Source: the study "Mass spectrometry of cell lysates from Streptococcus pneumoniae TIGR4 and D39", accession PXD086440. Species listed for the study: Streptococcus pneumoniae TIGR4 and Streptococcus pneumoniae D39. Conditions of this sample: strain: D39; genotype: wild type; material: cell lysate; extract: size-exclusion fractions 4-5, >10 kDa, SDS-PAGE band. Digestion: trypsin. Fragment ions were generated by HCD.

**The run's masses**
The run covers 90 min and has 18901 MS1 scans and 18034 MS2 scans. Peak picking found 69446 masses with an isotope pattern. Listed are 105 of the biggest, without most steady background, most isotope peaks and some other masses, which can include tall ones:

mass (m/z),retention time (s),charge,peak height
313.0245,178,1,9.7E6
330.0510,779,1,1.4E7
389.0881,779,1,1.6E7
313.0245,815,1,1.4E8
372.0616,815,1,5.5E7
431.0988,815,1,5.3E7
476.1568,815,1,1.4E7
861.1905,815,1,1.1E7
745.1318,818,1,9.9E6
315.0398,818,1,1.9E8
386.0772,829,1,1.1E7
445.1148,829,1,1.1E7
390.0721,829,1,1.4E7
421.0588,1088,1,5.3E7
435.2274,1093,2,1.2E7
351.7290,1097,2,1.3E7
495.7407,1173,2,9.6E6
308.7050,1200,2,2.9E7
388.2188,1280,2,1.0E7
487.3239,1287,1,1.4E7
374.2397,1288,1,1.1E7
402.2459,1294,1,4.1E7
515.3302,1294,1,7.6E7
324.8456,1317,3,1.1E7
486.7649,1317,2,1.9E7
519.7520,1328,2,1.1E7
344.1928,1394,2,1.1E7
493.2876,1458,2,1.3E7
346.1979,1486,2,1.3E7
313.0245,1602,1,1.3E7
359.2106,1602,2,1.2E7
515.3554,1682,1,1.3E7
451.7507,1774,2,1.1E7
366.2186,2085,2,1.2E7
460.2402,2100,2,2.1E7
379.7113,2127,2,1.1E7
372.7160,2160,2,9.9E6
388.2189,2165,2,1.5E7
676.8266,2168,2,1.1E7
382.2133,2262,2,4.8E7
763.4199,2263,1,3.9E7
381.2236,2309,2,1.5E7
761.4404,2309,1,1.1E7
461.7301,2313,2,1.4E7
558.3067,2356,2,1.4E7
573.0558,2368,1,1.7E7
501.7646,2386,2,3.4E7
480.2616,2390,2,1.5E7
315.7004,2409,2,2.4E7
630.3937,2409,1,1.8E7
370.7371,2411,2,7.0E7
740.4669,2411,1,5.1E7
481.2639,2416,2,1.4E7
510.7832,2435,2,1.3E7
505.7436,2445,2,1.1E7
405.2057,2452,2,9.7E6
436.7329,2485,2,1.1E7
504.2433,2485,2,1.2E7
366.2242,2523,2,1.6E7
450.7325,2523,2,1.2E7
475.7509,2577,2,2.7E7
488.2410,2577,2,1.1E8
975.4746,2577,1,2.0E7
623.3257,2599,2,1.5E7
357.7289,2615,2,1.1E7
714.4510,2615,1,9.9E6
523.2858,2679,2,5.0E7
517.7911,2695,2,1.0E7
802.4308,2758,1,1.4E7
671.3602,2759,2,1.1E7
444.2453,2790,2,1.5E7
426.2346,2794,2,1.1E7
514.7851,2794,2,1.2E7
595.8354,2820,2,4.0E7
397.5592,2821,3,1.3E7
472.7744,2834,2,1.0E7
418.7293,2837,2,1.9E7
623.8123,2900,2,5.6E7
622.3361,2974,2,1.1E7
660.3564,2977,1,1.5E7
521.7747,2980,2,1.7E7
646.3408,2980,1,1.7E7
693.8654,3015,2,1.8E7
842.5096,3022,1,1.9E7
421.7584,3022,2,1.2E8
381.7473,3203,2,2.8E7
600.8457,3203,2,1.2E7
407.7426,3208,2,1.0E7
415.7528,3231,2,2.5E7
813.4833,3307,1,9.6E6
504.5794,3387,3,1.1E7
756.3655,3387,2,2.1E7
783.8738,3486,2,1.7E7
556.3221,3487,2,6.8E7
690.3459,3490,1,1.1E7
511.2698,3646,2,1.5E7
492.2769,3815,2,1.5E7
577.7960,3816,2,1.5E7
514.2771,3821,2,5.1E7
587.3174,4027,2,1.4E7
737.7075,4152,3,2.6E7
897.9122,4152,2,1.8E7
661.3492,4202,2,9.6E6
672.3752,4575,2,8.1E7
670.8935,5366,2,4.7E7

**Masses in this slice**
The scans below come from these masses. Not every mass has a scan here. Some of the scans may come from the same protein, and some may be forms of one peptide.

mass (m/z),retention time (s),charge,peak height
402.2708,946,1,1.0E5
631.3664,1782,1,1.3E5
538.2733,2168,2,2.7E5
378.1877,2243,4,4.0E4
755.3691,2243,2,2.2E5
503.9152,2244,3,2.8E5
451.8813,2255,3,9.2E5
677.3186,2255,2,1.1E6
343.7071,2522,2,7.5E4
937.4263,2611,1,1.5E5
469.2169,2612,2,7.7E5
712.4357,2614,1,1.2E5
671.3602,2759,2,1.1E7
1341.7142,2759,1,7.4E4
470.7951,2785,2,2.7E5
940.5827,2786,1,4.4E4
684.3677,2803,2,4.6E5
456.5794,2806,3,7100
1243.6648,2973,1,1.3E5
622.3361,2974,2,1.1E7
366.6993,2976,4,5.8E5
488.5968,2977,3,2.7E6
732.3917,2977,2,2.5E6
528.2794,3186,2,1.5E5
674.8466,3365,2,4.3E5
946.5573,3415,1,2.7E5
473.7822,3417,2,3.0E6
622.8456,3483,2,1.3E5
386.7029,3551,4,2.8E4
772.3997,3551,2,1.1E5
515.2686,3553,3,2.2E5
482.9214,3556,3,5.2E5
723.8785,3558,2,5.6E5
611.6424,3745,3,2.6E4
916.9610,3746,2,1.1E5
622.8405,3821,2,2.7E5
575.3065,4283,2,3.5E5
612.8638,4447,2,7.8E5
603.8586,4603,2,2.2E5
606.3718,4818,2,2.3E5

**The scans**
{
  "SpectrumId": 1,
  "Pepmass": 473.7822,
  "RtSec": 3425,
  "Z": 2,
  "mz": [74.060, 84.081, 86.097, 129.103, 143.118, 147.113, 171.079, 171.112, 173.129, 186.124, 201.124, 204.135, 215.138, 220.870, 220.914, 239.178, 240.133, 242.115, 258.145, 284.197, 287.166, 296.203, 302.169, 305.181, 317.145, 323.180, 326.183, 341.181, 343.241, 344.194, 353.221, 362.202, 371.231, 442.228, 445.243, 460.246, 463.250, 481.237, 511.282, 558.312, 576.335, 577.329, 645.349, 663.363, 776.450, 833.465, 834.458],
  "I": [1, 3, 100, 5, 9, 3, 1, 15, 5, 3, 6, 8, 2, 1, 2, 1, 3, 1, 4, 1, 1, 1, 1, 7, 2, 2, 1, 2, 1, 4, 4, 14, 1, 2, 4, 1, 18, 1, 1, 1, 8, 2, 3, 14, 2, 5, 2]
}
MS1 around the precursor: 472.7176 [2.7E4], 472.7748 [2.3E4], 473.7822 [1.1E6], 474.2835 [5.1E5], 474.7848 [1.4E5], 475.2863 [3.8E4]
First choice: LGLSLTGTGK (99%)
From: Small ribosomal subunit protein uS4 (rpsD, Q04MZ3)
Annotated peaks:
147.113 y1
204.135 y2
305.181 y3
362.202 y4
463.250 y5
576.335 y6
663.363 y7
776.450 y8
833.465 y9
171.112 b2
284.197 b3
371.231 b4
129.103 y1-H2O
186.124 y2-H2O
287.166 y3-H2O
344.194 y4-H2O
445.243 y5-H2O
645.349 y7-H2O
323.180 y7-H2O(2+)
353.221 b4-H2O
143.118 a2
173.129 internal-LS-CO
201.124 internal-LS
215.138 internal-LT
240.133 internal-GLS-H2O
258.145 internal-GLS
302.169 internal-SLT
317.145 internal-TGTG
74.060 Imm-T
84.081 Imm-K-NH3
86.097 Imm-L/I

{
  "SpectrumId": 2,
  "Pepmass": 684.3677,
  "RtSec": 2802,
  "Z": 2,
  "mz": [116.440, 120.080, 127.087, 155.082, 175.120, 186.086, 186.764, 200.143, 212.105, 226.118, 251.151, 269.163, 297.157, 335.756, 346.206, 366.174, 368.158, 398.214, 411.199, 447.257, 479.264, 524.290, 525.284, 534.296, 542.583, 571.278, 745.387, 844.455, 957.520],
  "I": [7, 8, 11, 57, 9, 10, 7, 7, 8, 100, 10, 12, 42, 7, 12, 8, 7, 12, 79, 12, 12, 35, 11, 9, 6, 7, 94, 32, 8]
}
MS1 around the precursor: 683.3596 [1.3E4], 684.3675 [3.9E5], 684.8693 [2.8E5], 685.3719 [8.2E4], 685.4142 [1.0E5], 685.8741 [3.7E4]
First choice: (+26)-AGAANIVPNSTGAAK (90%)
From: Glyceraldehyde-3-phosphate dehydrogenase (gap, A0A0H2ZNS0)
Annotated peaks:
346.206 y4
447.257 y5
534.296 y6
745.387 y8
844.455 y9
957.520 y10
479.264 y10(2+)
155.082 b2
226.118 b3
297.157 b4
411.199 b5
524.290 b6
127.087 a2
269.163 a4
186.086 internal-AN
212.105 internal-PN

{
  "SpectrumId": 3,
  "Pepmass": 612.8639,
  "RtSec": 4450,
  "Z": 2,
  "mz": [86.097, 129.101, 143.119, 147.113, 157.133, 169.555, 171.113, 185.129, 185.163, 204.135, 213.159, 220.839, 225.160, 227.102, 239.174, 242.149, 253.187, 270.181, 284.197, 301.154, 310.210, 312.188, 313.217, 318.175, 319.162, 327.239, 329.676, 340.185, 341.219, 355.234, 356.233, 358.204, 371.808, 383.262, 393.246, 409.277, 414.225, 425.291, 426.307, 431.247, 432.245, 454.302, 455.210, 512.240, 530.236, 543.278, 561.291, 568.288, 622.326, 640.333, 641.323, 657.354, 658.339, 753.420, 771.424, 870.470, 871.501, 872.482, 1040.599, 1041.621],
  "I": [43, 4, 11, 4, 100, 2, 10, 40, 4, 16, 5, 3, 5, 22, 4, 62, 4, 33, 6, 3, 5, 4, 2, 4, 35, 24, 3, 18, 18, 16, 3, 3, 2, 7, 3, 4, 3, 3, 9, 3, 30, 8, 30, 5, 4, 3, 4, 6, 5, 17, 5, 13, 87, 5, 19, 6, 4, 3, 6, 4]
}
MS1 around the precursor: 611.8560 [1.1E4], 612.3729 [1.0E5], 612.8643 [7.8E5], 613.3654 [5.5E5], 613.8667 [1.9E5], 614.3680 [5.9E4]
First choice: unassigned

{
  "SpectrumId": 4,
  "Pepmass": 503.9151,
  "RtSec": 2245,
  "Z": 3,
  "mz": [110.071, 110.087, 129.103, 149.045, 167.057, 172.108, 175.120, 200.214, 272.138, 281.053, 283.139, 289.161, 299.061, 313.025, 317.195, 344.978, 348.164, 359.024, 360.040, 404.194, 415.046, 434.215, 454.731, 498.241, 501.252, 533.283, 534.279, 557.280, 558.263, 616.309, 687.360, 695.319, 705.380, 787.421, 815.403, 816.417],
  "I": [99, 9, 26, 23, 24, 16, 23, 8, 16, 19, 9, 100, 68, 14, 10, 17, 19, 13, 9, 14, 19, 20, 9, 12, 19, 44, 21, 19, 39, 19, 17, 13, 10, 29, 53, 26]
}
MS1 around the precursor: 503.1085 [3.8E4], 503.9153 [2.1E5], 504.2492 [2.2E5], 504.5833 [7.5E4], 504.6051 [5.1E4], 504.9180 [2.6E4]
First choice: RNYVPGQHGPN(deam)NR (98%)
From: Small ribosomal subunit protein uS4 (rpsD, Q04MZ3)
Annotated peaks:
175.120 y1
289.161 y2
404.194 y3
558.263 y5
695.319 y6
348.164 y6(2+)
434.215 b3
533.283 b4
687.360 b6
815.403 b7
272.138 y2-NH3
787.421 a7
498.241 precursor-NH3(3+)
283.139 internal-PGQ
110.071 Imm-H

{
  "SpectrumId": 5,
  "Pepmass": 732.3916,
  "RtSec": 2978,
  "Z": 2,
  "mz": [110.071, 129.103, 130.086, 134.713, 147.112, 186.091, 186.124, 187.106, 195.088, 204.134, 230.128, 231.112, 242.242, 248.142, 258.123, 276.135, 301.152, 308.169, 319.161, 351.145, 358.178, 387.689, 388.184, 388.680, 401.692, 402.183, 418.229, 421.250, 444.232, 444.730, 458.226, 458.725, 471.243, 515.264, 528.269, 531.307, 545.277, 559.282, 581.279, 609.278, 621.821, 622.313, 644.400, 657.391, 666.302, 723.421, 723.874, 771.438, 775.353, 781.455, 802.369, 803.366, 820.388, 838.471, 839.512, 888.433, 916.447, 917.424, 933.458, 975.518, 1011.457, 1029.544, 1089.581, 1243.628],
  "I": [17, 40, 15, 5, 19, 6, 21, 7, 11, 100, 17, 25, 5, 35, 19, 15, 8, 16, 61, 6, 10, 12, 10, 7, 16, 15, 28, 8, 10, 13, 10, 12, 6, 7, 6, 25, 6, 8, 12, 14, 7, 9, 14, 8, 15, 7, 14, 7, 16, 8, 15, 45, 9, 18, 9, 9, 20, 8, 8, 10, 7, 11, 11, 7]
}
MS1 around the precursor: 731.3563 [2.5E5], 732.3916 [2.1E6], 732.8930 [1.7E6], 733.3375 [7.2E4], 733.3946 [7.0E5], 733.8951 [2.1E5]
First choice: QFVNHGHILVDGK (99%)
From: Small ribosomal subunit protein uS4 (rpsD, Q04MZ3)
Annotated peaks:
147.112 y1
204.134 y2
319.161 y3
418.229 y4
531.307 y5
644.400 y6
781.455 y7
838.471 y8
1089.581 y10
276.135 b2
820.388 b7
933.458 b8
129.103 y1-H2O
130.086 y1-NH3
186.124 y2-H2O
187.106 y2-NH3
301.152 y3-H2O
258.123 b2-H2O
358.178 b3-NH3
609.278 b5-NH3
666.302 b6-NH3
802.369 b7-H2O
803.366 b7-NH3
401.692 b7-H2O(2+)
402.183 b7-NH3(2+)
916.447 b8-NH3
458.226 b8-H2O(2+)
458.725 b8-NH3(2+)
515.264 b9-NH3(2+)
1243.628 b11-NH3
621.821 b11-H2O(2+)
622.313 b11-NH3(2+)
248.142 a2
723.874 precursor-NH3(2+)
195.088 internal-HG
308.169 internal-GHI
110.071 Imm-H

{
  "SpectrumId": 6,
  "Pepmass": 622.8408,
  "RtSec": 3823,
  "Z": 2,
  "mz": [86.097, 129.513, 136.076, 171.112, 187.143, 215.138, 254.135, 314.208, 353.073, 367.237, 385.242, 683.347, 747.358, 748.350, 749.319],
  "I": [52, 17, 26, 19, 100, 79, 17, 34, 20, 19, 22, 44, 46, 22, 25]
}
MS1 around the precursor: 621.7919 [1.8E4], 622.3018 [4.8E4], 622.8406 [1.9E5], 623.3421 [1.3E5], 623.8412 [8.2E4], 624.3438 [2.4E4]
First choice: TIVALPGAMM(ox)PK (45%); alternatively TIVALPGAM(ox)MPK (45%)
From: tRNA-binding domain-containing protein (SPD_1713, A0A0H2ZLZ0)
Annotated peaks (top candidate):
747.358 y7
215.138 b2
314.208 b3
385.242 b4
367.237 b4-H2O
187.143 a2
171.112 internal-VA
86.097 Imm-L/I

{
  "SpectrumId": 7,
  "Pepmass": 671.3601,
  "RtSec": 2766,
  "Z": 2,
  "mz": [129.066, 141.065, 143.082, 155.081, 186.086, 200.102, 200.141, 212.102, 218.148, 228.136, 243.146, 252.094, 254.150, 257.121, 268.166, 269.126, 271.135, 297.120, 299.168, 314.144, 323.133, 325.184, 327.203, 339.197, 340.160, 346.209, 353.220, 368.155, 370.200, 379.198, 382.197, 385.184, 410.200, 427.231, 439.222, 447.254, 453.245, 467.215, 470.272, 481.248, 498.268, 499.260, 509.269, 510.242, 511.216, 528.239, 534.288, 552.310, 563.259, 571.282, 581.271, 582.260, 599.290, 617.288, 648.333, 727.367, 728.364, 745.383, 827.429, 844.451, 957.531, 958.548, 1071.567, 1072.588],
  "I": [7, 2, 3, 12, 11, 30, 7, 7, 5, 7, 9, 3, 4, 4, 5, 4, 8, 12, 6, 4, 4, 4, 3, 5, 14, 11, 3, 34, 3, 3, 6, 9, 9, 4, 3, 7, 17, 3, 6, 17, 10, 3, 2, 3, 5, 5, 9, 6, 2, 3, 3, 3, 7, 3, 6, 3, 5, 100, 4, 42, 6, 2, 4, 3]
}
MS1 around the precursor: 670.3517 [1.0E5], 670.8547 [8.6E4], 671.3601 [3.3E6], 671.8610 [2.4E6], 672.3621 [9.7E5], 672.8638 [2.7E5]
Compared with scan 2, this peptide measures about 26.02 Da lighter. The peaks in common include scan 2's y4, y5, y6, y8, y9 and y10. Moved by the same mass: that scan's b2 to 129.066, b3 to 200.102, b4 to 271.135, b5 to 385.184, b6 to 498.268.
First choice: AGAANIVPNSTGAAK (99%)
From: Glyceraldehyde-3-phosphate dehydrogenase (gap, A0A0H2ZNS0)
Annotated peaks:
218.148 y2
346.209 y4
447.254 y5
534.288 y6
648.333 y7
745.383 y8
844.451 y9
957.531 y10
1071.567 y11
129.066 b2
200.102 b3
271.135 b4
385.184 b5
498.268 b6
200.141 y2-H2O
727.367 y8-H2O
728.364 y8-NH3
827.429 y9-NH3
470.272 y10-H2O(2+)
368.155 b5-NH3
481.248 b6-NH3
243.146 a4
143.082 internal-AA
186.086 internal-AN
212.102 internal-PN
314.144 internal-GAAN
327.203 internal-NIV
528.239 internal-PNSTGA

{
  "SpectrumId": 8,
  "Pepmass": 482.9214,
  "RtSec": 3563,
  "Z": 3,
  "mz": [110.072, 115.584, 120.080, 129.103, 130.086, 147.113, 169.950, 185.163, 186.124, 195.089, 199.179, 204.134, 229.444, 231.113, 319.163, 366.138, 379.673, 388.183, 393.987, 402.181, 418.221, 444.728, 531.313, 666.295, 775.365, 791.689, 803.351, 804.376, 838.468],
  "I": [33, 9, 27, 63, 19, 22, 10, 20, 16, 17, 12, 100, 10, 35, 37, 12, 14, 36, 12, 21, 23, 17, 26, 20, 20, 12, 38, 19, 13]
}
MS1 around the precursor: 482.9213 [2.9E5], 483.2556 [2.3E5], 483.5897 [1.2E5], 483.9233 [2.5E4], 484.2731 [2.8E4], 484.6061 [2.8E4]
Relative to scan 5, this peptide measures about 17.03 Da lighter. Shared peaks include that scan's y1, y2, y3, y5 and y8. Shifted by that mass: scan 5's b7 to 803.351.
First choice: (pyro)-QFVNHGHILVDGK (99%)
From: Small ribosomal subunit protein uS4 (rpsD, Q04MZ3)
Annotated peaks:
147.113 y1
204.134 y2
319.163 y3
531.313 y5
838.468 y8
666.295 b6
803.351 b7
402.181 b7(2+)
129.103 y1-H2O
130.086 y1-NH3
186.124 y2-H2O
231.113 a2
775.365 a7
195.089 internal-HG
110.072 Imm-H
120.080 Imm-F

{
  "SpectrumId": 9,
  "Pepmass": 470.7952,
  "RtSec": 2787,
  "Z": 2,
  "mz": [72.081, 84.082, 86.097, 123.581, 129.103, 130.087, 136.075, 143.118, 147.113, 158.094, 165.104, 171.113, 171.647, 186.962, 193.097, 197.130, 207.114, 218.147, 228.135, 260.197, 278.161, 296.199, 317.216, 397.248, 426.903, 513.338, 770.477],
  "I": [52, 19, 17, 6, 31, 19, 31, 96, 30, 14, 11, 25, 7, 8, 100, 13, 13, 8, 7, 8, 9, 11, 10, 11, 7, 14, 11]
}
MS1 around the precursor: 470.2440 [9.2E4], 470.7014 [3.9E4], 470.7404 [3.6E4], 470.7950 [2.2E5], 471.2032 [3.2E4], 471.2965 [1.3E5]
First choice: AVGVTPVVAK (90%)
From: TrmH family RNA methyltransferase group 3 (SPD_1286, A0A0H2ZQV0)
Annotated peaks:
147.113 y1
218.147 y2
317.216 y3
513.338 y5
770.477 y8
171.113 b2
228.135 b3
129.103 y1-H2O
130.087 y1-NH3
143.118 a2
197.130 internal-PV
296.199 internal-PVV
397.248 internal-VTPV
72.081 Imm-V
84.082 Imm-K-NH3

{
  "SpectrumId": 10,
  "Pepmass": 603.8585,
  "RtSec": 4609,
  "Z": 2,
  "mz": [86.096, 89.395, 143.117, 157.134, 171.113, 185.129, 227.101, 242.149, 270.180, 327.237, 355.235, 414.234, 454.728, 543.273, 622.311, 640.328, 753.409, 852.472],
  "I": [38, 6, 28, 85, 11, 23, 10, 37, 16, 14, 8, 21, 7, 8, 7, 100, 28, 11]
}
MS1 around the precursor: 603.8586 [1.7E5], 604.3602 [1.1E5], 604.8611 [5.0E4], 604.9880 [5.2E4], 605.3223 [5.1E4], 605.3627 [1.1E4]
First choice: unidentified

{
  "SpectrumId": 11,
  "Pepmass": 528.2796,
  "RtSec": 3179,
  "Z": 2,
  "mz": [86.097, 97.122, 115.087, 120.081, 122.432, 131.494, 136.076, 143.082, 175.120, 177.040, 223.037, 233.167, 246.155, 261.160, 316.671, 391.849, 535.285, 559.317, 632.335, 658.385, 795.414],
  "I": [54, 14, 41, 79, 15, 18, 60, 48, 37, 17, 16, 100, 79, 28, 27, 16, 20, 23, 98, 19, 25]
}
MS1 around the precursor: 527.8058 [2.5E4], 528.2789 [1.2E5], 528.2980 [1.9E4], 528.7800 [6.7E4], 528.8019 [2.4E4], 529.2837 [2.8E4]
First choice: FLYPSTTAR (99%)
From: DHH subfamily 1 protein (SPD_1153, A0A0H2ZNP2)
Annotated peaks:
175.120 y1
246.155 y2
535.285 y5
632.335 y6
316.671 y6(2+)
795.414 y7
261.160 b2
233.167 a2
86.097 Imm-L/I
120.081 Imm-F
136.076 Imm-Y

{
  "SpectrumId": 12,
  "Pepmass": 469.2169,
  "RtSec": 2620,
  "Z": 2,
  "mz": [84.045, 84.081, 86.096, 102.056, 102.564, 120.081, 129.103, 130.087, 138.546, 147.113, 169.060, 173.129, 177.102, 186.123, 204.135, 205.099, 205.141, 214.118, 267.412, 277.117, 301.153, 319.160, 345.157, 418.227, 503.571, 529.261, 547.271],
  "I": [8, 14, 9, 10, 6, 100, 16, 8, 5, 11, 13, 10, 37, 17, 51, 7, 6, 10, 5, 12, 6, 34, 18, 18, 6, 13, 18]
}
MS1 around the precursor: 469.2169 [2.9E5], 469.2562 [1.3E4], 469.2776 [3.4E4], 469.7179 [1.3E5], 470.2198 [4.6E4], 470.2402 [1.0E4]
First choice: EGGFEVN(deam)GK (99%)
From: Glyceraldehyde-3-phosphate dehydrogenase (gap, A0A0H2ZNS0)
Annotated peaks:
147.113 y1
204.135 y2
319.160 y3
418.227 y4
547.271 y5
129.103 y1-H2O
130.087 y1-NH3
186.123 y2-H2O
529.261 y5-H2O
169.060 b2-H2O
102.056 a1
277.117 internal-FE
84.045 Imm-E-H2O
84.081 Imm-K-NH3
120.081 Imm-F
205.141 y2 iso1

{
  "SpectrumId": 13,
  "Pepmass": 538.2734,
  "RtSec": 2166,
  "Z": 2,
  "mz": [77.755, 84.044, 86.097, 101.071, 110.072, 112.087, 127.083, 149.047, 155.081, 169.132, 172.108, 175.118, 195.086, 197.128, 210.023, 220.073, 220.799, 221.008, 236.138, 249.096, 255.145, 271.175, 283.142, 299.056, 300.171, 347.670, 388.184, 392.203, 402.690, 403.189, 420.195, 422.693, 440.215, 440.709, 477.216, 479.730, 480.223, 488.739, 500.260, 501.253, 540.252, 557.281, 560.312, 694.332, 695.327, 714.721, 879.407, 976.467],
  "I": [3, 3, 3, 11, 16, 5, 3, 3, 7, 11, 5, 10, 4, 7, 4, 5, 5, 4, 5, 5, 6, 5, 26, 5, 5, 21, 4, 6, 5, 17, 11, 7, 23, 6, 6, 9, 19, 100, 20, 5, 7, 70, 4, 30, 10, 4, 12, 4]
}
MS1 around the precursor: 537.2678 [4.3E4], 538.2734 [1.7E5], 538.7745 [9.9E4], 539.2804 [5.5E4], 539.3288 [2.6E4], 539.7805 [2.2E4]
First choice: VPGQHGPNNR (99%)
From: Small ribosomal subunit protein uS4 (rpsD, Q04MZ3)
Annotated peaks:
175.118 y1
500.260 y4
557.281 y5
694.332 y6
347.670 y6(2+)
879.407 y8
440.215 y8(2+)
976.467 y9
488.739 y9(2+)
197.128 b2
540.252 y5-NH3
403.189 y7-NH3(2+)
480.223 y9-NH3(2+)
236.138 b3-H2O
501.253 b5-H2O
169.132 a2
155.081 internal-PG
195.086 internal-HG
283.142 internal-PGQ
420.195 internal-PGQH
477.216 internal-PGQHG
84.044 Imm-Q-NH3
101.071 Imm-Q
110.072 Imm-H
112.087 Imm-R-NH3

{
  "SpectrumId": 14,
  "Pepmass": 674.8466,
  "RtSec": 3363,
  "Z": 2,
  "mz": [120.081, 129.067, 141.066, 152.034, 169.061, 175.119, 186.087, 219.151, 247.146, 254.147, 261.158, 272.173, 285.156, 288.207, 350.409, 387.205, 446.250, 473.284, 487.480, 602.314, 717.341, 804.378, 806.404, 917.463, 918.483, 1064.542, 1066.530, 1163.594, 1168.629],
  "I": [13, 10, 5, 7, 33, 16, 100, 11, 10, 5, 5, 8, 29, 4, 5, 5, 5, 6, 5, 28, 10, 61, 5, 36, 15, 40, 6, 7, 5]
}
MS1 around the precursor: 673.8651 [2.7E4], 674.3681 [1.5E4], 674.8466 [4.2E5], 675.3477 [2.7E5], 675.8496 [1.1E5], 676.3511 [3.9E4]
First choice: GQVFLSDEQVAR (99%)
From: tRNA-binding domain-containing protein (SPD_1713, A0A0H2ZLZ0)
Annotated peaks:
175.119 y1
473.284 y4
602.314 y5
717.341 y6
804.378 y7
917.463 y8
1064.542 y9
1163.594 y10
186.087 b2
285.156 b3
169.061 b2-NH3
261.158 internal-FL
120.081 Imm-F

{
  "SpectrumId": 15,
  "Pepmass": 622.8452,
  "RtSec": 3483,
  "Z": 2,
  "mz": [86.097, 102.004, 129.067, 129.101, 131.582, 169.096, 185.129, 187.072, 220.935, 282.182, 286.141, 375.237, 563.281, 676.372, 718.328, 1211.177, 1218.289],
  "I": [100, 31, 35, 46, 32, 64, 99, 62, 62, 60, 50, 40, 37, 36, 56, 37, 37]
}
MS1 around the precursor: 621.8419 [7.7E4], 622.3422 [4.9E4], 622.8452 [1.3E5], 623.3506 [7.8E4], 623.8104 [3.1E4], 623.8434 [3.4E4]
First choice: GEVVALIGSSGAGK (90%)
From: Amino acid ABC transporter, ATP-binding protein (SPD_1289, A0A0H2ZQE6)
Annotated peaks:
563.281 y7
676.372 y8
187.072 b2
286.141 b3
129.101 y1-H2O
86.097 Imm-L/I

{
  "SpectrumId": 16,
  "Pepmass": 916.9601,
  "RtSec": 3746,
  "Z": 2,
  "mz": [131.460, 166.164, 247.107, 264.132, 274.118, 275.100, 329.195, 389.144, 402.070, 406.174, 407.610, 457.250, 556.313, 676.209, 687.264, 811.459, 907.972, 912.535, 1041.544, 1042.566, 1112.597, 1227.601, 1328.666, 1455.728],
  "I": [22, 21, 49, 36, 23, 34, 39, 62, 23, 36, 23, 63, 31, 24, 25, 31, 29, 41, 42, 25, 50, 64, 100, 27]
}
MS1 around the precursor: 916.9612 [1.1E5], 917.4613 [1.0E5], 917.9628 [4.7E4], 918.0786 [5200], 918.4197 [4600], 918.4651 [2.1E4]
First choice: QYNVTDAETAAIVGAPGR (90%)
From: DHH subfamily 1 protein (SPD_1153, A0A0H2ZNP2)
Annotated peaks:
329.195 y3
457.250 y5
556.313 y6
912.535 y10
1112.597 y12
1328.666 y14
406.174 b3
274.118 b2-H2O
275.100 b2-NH3
389.144 b3-NH3
264.132 a2
907.972 precursor-H2O(2+)

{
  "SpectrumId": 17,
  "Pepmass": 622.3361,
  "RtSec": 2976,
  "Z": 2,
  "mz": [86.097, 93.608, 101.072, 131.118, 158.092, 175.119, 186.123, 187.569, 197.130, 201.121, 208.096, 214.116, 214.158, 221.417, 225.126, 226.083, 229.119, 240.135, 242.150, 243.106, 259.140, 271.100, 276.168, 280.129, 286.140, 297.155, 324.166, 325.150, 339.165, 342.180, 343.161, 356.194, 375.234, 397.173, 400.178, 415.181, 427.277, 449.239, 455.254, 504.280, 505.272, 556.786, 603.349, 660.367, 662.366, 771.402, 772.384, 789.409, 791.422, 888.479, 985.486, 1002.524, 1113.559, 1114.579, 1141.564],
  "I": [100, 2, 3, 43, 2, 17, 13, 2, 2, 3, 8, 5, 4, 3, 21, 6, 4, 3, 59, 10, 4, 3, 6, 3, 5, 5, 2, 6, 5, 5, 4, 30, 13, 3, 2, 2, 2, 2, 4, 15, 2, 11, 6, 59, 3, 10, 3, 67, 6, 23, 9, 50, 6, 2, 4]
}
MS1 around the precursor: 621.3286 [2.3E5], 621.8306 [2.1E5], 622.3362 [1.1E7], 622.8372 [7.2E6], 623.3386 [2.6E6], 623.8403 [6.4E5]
First choice: IQNVEGVEVTR (99%)
From: Glyceraldehyde-3-phosphate dehydrogenase (gap, A0A0H2ZNS0)
Annotated peaks:
175.119 y1
276.168 y2
375.234 y3
504.280 y4
603.349 y5
660.367 y6
789.409 y7
888.479 y8
1002.524 y9
242.150 b2
356.194 b3
455.254 b4
158.092 y1-NH3
259.140 y2-NH3
771.402 y7-H2O
772.384 y7-NH3
985.486 y9-NH3
1113.559 y10-NH3
556.786 y10-H2O(2+)
225.126 b2-NH3
339.165 b3-NH3
214.158 a2
201.121 internal-VT
229.119 internal-VE
286.140 internal-VEG
325.150 internal-NVE-H2O
342.180 internal-QNV
343.161 internal-NVE
415.181 internal-EGVE
86.097 Imm-L/I
101.072 Imm-Q

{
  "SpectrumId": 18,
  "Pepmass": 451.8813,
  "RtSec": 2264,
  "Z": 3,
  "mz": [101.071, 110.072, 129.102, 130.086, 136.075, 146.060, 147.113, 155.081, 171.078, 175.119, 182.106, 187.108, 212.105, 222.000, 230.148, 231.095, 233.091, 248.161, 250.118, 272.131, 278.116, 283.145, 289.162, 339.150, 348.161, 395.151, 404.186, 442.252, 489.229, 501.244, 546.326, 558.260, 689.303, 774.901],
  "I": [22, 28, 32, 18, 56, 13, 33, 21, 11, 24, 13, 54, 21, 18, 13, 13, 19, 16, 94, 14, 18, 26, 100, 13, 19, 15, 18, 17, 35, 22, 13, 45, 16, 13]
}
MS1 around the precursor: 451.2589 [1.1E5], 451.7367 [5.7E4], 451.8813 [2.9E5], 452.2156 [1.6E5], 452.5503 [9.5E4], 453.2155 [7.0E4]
Against scan 4, this peptide measures about 156.10 Da lighter. Recurring here: that scan's y1, y2, y3, y5 and y6(2+). Shifted by that mass: that scan's b3 to 278.116 (b2 here).
First choice: NYVPGQHGPN(deam)NR (95%)
From: Small ribosomal subunit protein uS4 (rpsD, Q04MZ3)
Annotated peaks:
175.119 y1
289.162 y2
404.186 y3
501.244 y4
558.260 y5
348.161 y6(2+)
489.229 y9(2+)
278.116 b2
272.131 y2-NH3
250.118 a2
155.081 internal-PG
101.071 Imm-Q
110.072 Imm-H
136.075 Imm-Y

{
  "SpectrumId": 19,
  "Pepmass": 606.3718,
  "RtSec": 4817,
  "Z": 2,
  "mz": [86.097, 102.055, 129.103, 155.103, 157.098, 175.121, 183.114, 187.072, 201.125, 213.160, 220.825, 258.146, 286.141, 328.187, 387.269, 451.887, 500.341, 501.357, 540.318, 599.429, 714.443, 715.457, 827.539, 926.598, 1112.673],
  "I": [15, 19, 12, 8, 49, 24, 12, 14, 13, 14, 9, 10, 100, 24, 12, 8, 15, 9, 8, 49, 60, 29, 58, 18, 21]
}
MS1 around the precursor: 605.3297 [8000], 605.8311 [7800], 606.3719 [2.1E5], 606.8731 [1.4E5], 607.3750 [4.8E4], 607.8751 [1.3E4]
First choice: VGEVLDVLVLR (99%)
From: Small ribosomal subunit protein bS1 (rpsA, Q8CWR9)
Annotated peaks:
175.121 y1
387.269 y3
599.429 y5
714.443 y6
827.539 y7
926.598 y8
1112.673 y10
157.098 b2
286.141 b3
129.103 a2
258.146 a3
187.072 internal-GE
213.160 internal-VL
328.187 internal-VLD
86.097 Imm-L/I
102.055 Imm-E

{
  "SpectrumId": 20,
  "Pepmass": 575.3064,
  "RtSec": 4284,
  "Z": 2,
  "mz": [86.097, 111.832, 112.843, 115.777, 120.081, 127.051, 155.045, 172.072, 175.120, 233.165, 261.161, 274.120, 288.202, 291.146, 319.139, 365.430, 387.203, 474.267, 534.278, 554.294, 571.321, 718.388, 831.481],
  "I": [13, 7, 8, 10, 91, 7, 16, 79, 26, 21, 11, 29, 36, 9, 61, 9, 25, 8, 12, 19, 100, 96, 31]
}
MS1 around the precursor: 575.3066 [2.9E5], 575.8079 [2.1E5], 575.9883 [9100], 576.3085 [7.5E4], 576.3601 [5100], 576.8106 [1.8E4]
First choice: GNFIFPGELR (99%)
From: tRNA-binding domain-containing protein (SPD_1713, A0A0H2ZLZ0)
Annotated peaks:
175.120 y1
288.202 y2
474.267 y4
571.321 y5
718.388 y6
831.481 y7
172.072 b2
319.139 b3
554.294 y5-NH3
155.045 b2-NH3
291.146 a3
233.165 internal-FI-CO
261.161 internal-FI
86.097 Imm-L/I
120.081 Imm-F

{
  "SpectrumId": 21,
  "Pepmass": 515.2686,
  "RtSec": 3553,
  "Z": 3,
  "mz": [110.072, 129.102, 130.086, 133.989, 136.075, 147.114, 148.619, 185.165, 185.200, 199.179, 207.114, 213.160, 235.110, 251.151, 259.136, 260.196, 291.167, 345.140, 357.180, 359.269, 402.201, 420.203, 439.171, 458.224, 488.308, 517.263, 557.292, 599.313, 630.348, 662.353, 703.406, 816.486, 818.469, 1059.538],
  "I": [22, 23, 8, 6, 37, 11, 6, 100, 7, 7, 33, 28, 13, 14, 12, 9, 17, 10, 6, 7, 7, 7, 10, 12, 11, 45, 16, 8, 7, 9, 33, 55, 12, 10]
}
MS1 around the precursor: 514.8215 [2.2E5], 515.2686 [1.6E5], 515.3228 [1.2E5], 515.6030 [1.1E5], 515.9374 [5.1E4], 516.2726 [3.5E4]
First choice: AYIHWDKLPEGSK (99%)
From: PTS system, mannose/fructose/sorbose family protein, IID component (SPD_0262, A0A0H2ZQN6)
Annotated peaks:
147.114 y1
291.167 y3
420.203 y4
517.263 y5
259.136 y5(2+)
630.348 y6
1059.538 y9
235.110 b2
129.102 y1-H2O
130.086 y1-NH3
402.201 y4-H2O
207.114 a2
439.171 internal-HWD
110.072 Imm-H
136.075 Imm-Y

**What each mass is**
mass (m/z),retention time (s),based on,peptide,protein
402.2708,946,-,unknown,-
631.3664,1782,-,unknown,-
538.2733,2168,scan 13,VPGQHGPNNR,rpsD
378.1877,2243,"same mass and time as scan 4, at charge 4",RNYVPGQHGPN(deam)NR,rpsD
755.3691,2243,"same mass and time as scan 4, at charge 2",RNYVPGQHGPN(deam)NR,rpsD
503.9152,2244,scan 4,RNYVPGQHGPN(deam)NR,rpsD
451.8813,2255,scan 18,NYVPGQHGPN(deam)NR,rpsD
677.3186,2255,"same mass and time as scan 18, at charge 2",NYVPGQHGPN(deam)NR,rpsD
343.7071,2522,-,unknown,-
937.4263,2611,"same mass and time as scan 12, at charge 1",EGGFEVN(deam)GK,gap
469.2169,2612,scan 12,EGGFEVN(deam)GK,gap
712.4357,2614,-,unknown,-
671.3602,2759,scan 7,AGAANIVPNSTGAAK,gap
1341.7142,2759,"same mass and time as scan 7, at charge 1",AGAANIVPNSTGAAK,gap
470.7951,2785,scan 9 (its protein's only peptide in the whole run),AVGVTPVVAK,TrmH family RNA methyltransferase group 3 (A0A0H2ZQV0) (rests on one peptide)
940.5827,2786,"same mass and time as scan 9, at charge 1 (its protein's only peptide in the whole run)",AVGVTPVVAK,TrmH family RNA methyltransferase group 3 (A0A0H2ZQV0) (rests on one peptide)
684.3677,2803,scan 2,(+26)-AGAANIVPNSTGAAK,gap
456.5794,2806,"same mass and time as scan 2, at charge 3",(+26)-AGAANIVPNSTGAAK,gap
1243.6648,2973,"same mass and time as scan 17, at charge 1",IQNVEGVEVTR,gap
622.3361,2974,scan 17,IQNVEGVEVTR,gap
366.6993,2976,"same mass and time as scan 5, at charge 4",QFVNHGHILVDGK,rpsD
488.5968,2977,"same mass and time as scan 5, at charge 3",QFVNHGHILVDGK,rpsD
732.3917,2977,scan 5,QFVNHGHILVDGK,rpsD
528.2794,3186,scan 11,FLYPSTTAR,DHH subfamily 1 protein (A0A0H2ZNP2)
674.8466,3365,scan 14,GQVFLSDEQVAR,tRNA-binding domain-containing protein (A0A0H2ZLZ0)
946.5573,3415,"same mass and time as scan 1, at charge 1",LGLSLTGTGK,rpsD
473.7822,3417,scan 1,LGLSLTGTGK,rpsD
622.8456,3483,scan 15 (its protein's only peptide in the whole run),GEVVALIGSSGAGK,"Amino acid ABC transporter, ATP-binding protein (A0A0H2ZQE6) (rests on one peptide)"
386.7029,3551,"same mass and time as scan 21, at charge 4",AYIHWDKLPEGSK,"PTS system, mannose/fructose/sorbose family protein, IID component (A0A0H2ZQN6)"
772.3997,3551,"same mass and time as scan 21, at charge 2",AYIHWDKLPEGSK,"PTS system, mannose/fructose/sorbose family protein, IID component (A0A0H2ZQN6)"
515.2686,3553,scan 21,AYIHWDKLPEGSK,"PTS system, mannose/fructose/sorbose family protein, IID component (A0A0H2ZQN6)"
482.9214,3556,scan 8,(pyro)-QFVNHGHILVDGK,rpsD
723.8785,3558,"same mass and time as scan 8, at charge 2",(pyro)-QFVNHGHILVDGK,rpsD
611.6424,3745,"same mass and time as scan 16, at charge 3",QYNVTDAETAAIVGAPGR,DHH subfamily 1 protein (A0A0H2ZNP2)
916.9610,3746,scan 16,QYNVTDAETAAIVGAPGR,DHH subfamily 1 protein (A0A0H2ZNP2)
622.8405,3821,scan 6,TIVALPGAMM(ox)PK (site uncertain),tRNA-binding domain-containing protein (A0A0H2ZLZ0)
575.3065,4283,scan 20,GNFIFPGELR,tRNA-binding domain-containing protein (A0A0H2ZLZ0)
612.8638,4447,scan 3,unknown,-
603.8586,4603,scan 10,unknown,-
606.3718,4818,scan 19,VGEVLDVLVLR,rpsA

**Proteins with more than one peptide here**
- Scans 1, 4, 5, 8, 13 and 18: 5 peptides of Small ribosomal subunit protein uS4 (rpsD, Q04MZ3). These scans cover residues 15-24, 29-41 and 113-125 of its 203 residues.
- Scans 2, 7, 12 and 17: 3 peptides of Glyceraldehyde-3-phosphate dehydrogenase (gap, A0A0H2ZNS0). These scans cover residues 21-31, 62-70 and 201-215 of its 335 residues.
- Scans 6, 14 and 20: 3 peptides of tRNA-binding domain-containing protein (SPD_1713, A0A0H2ZLZ0). These scans cover residues 63-74 and 141-162 of its 208 residues.
- Scans 11 and 16: 2 peptides of DHH subfamily 1 protein (SPD_1153, A0A0H2ZNP2). These scans cover residues 159-167 and 226-243 of its 311 residues.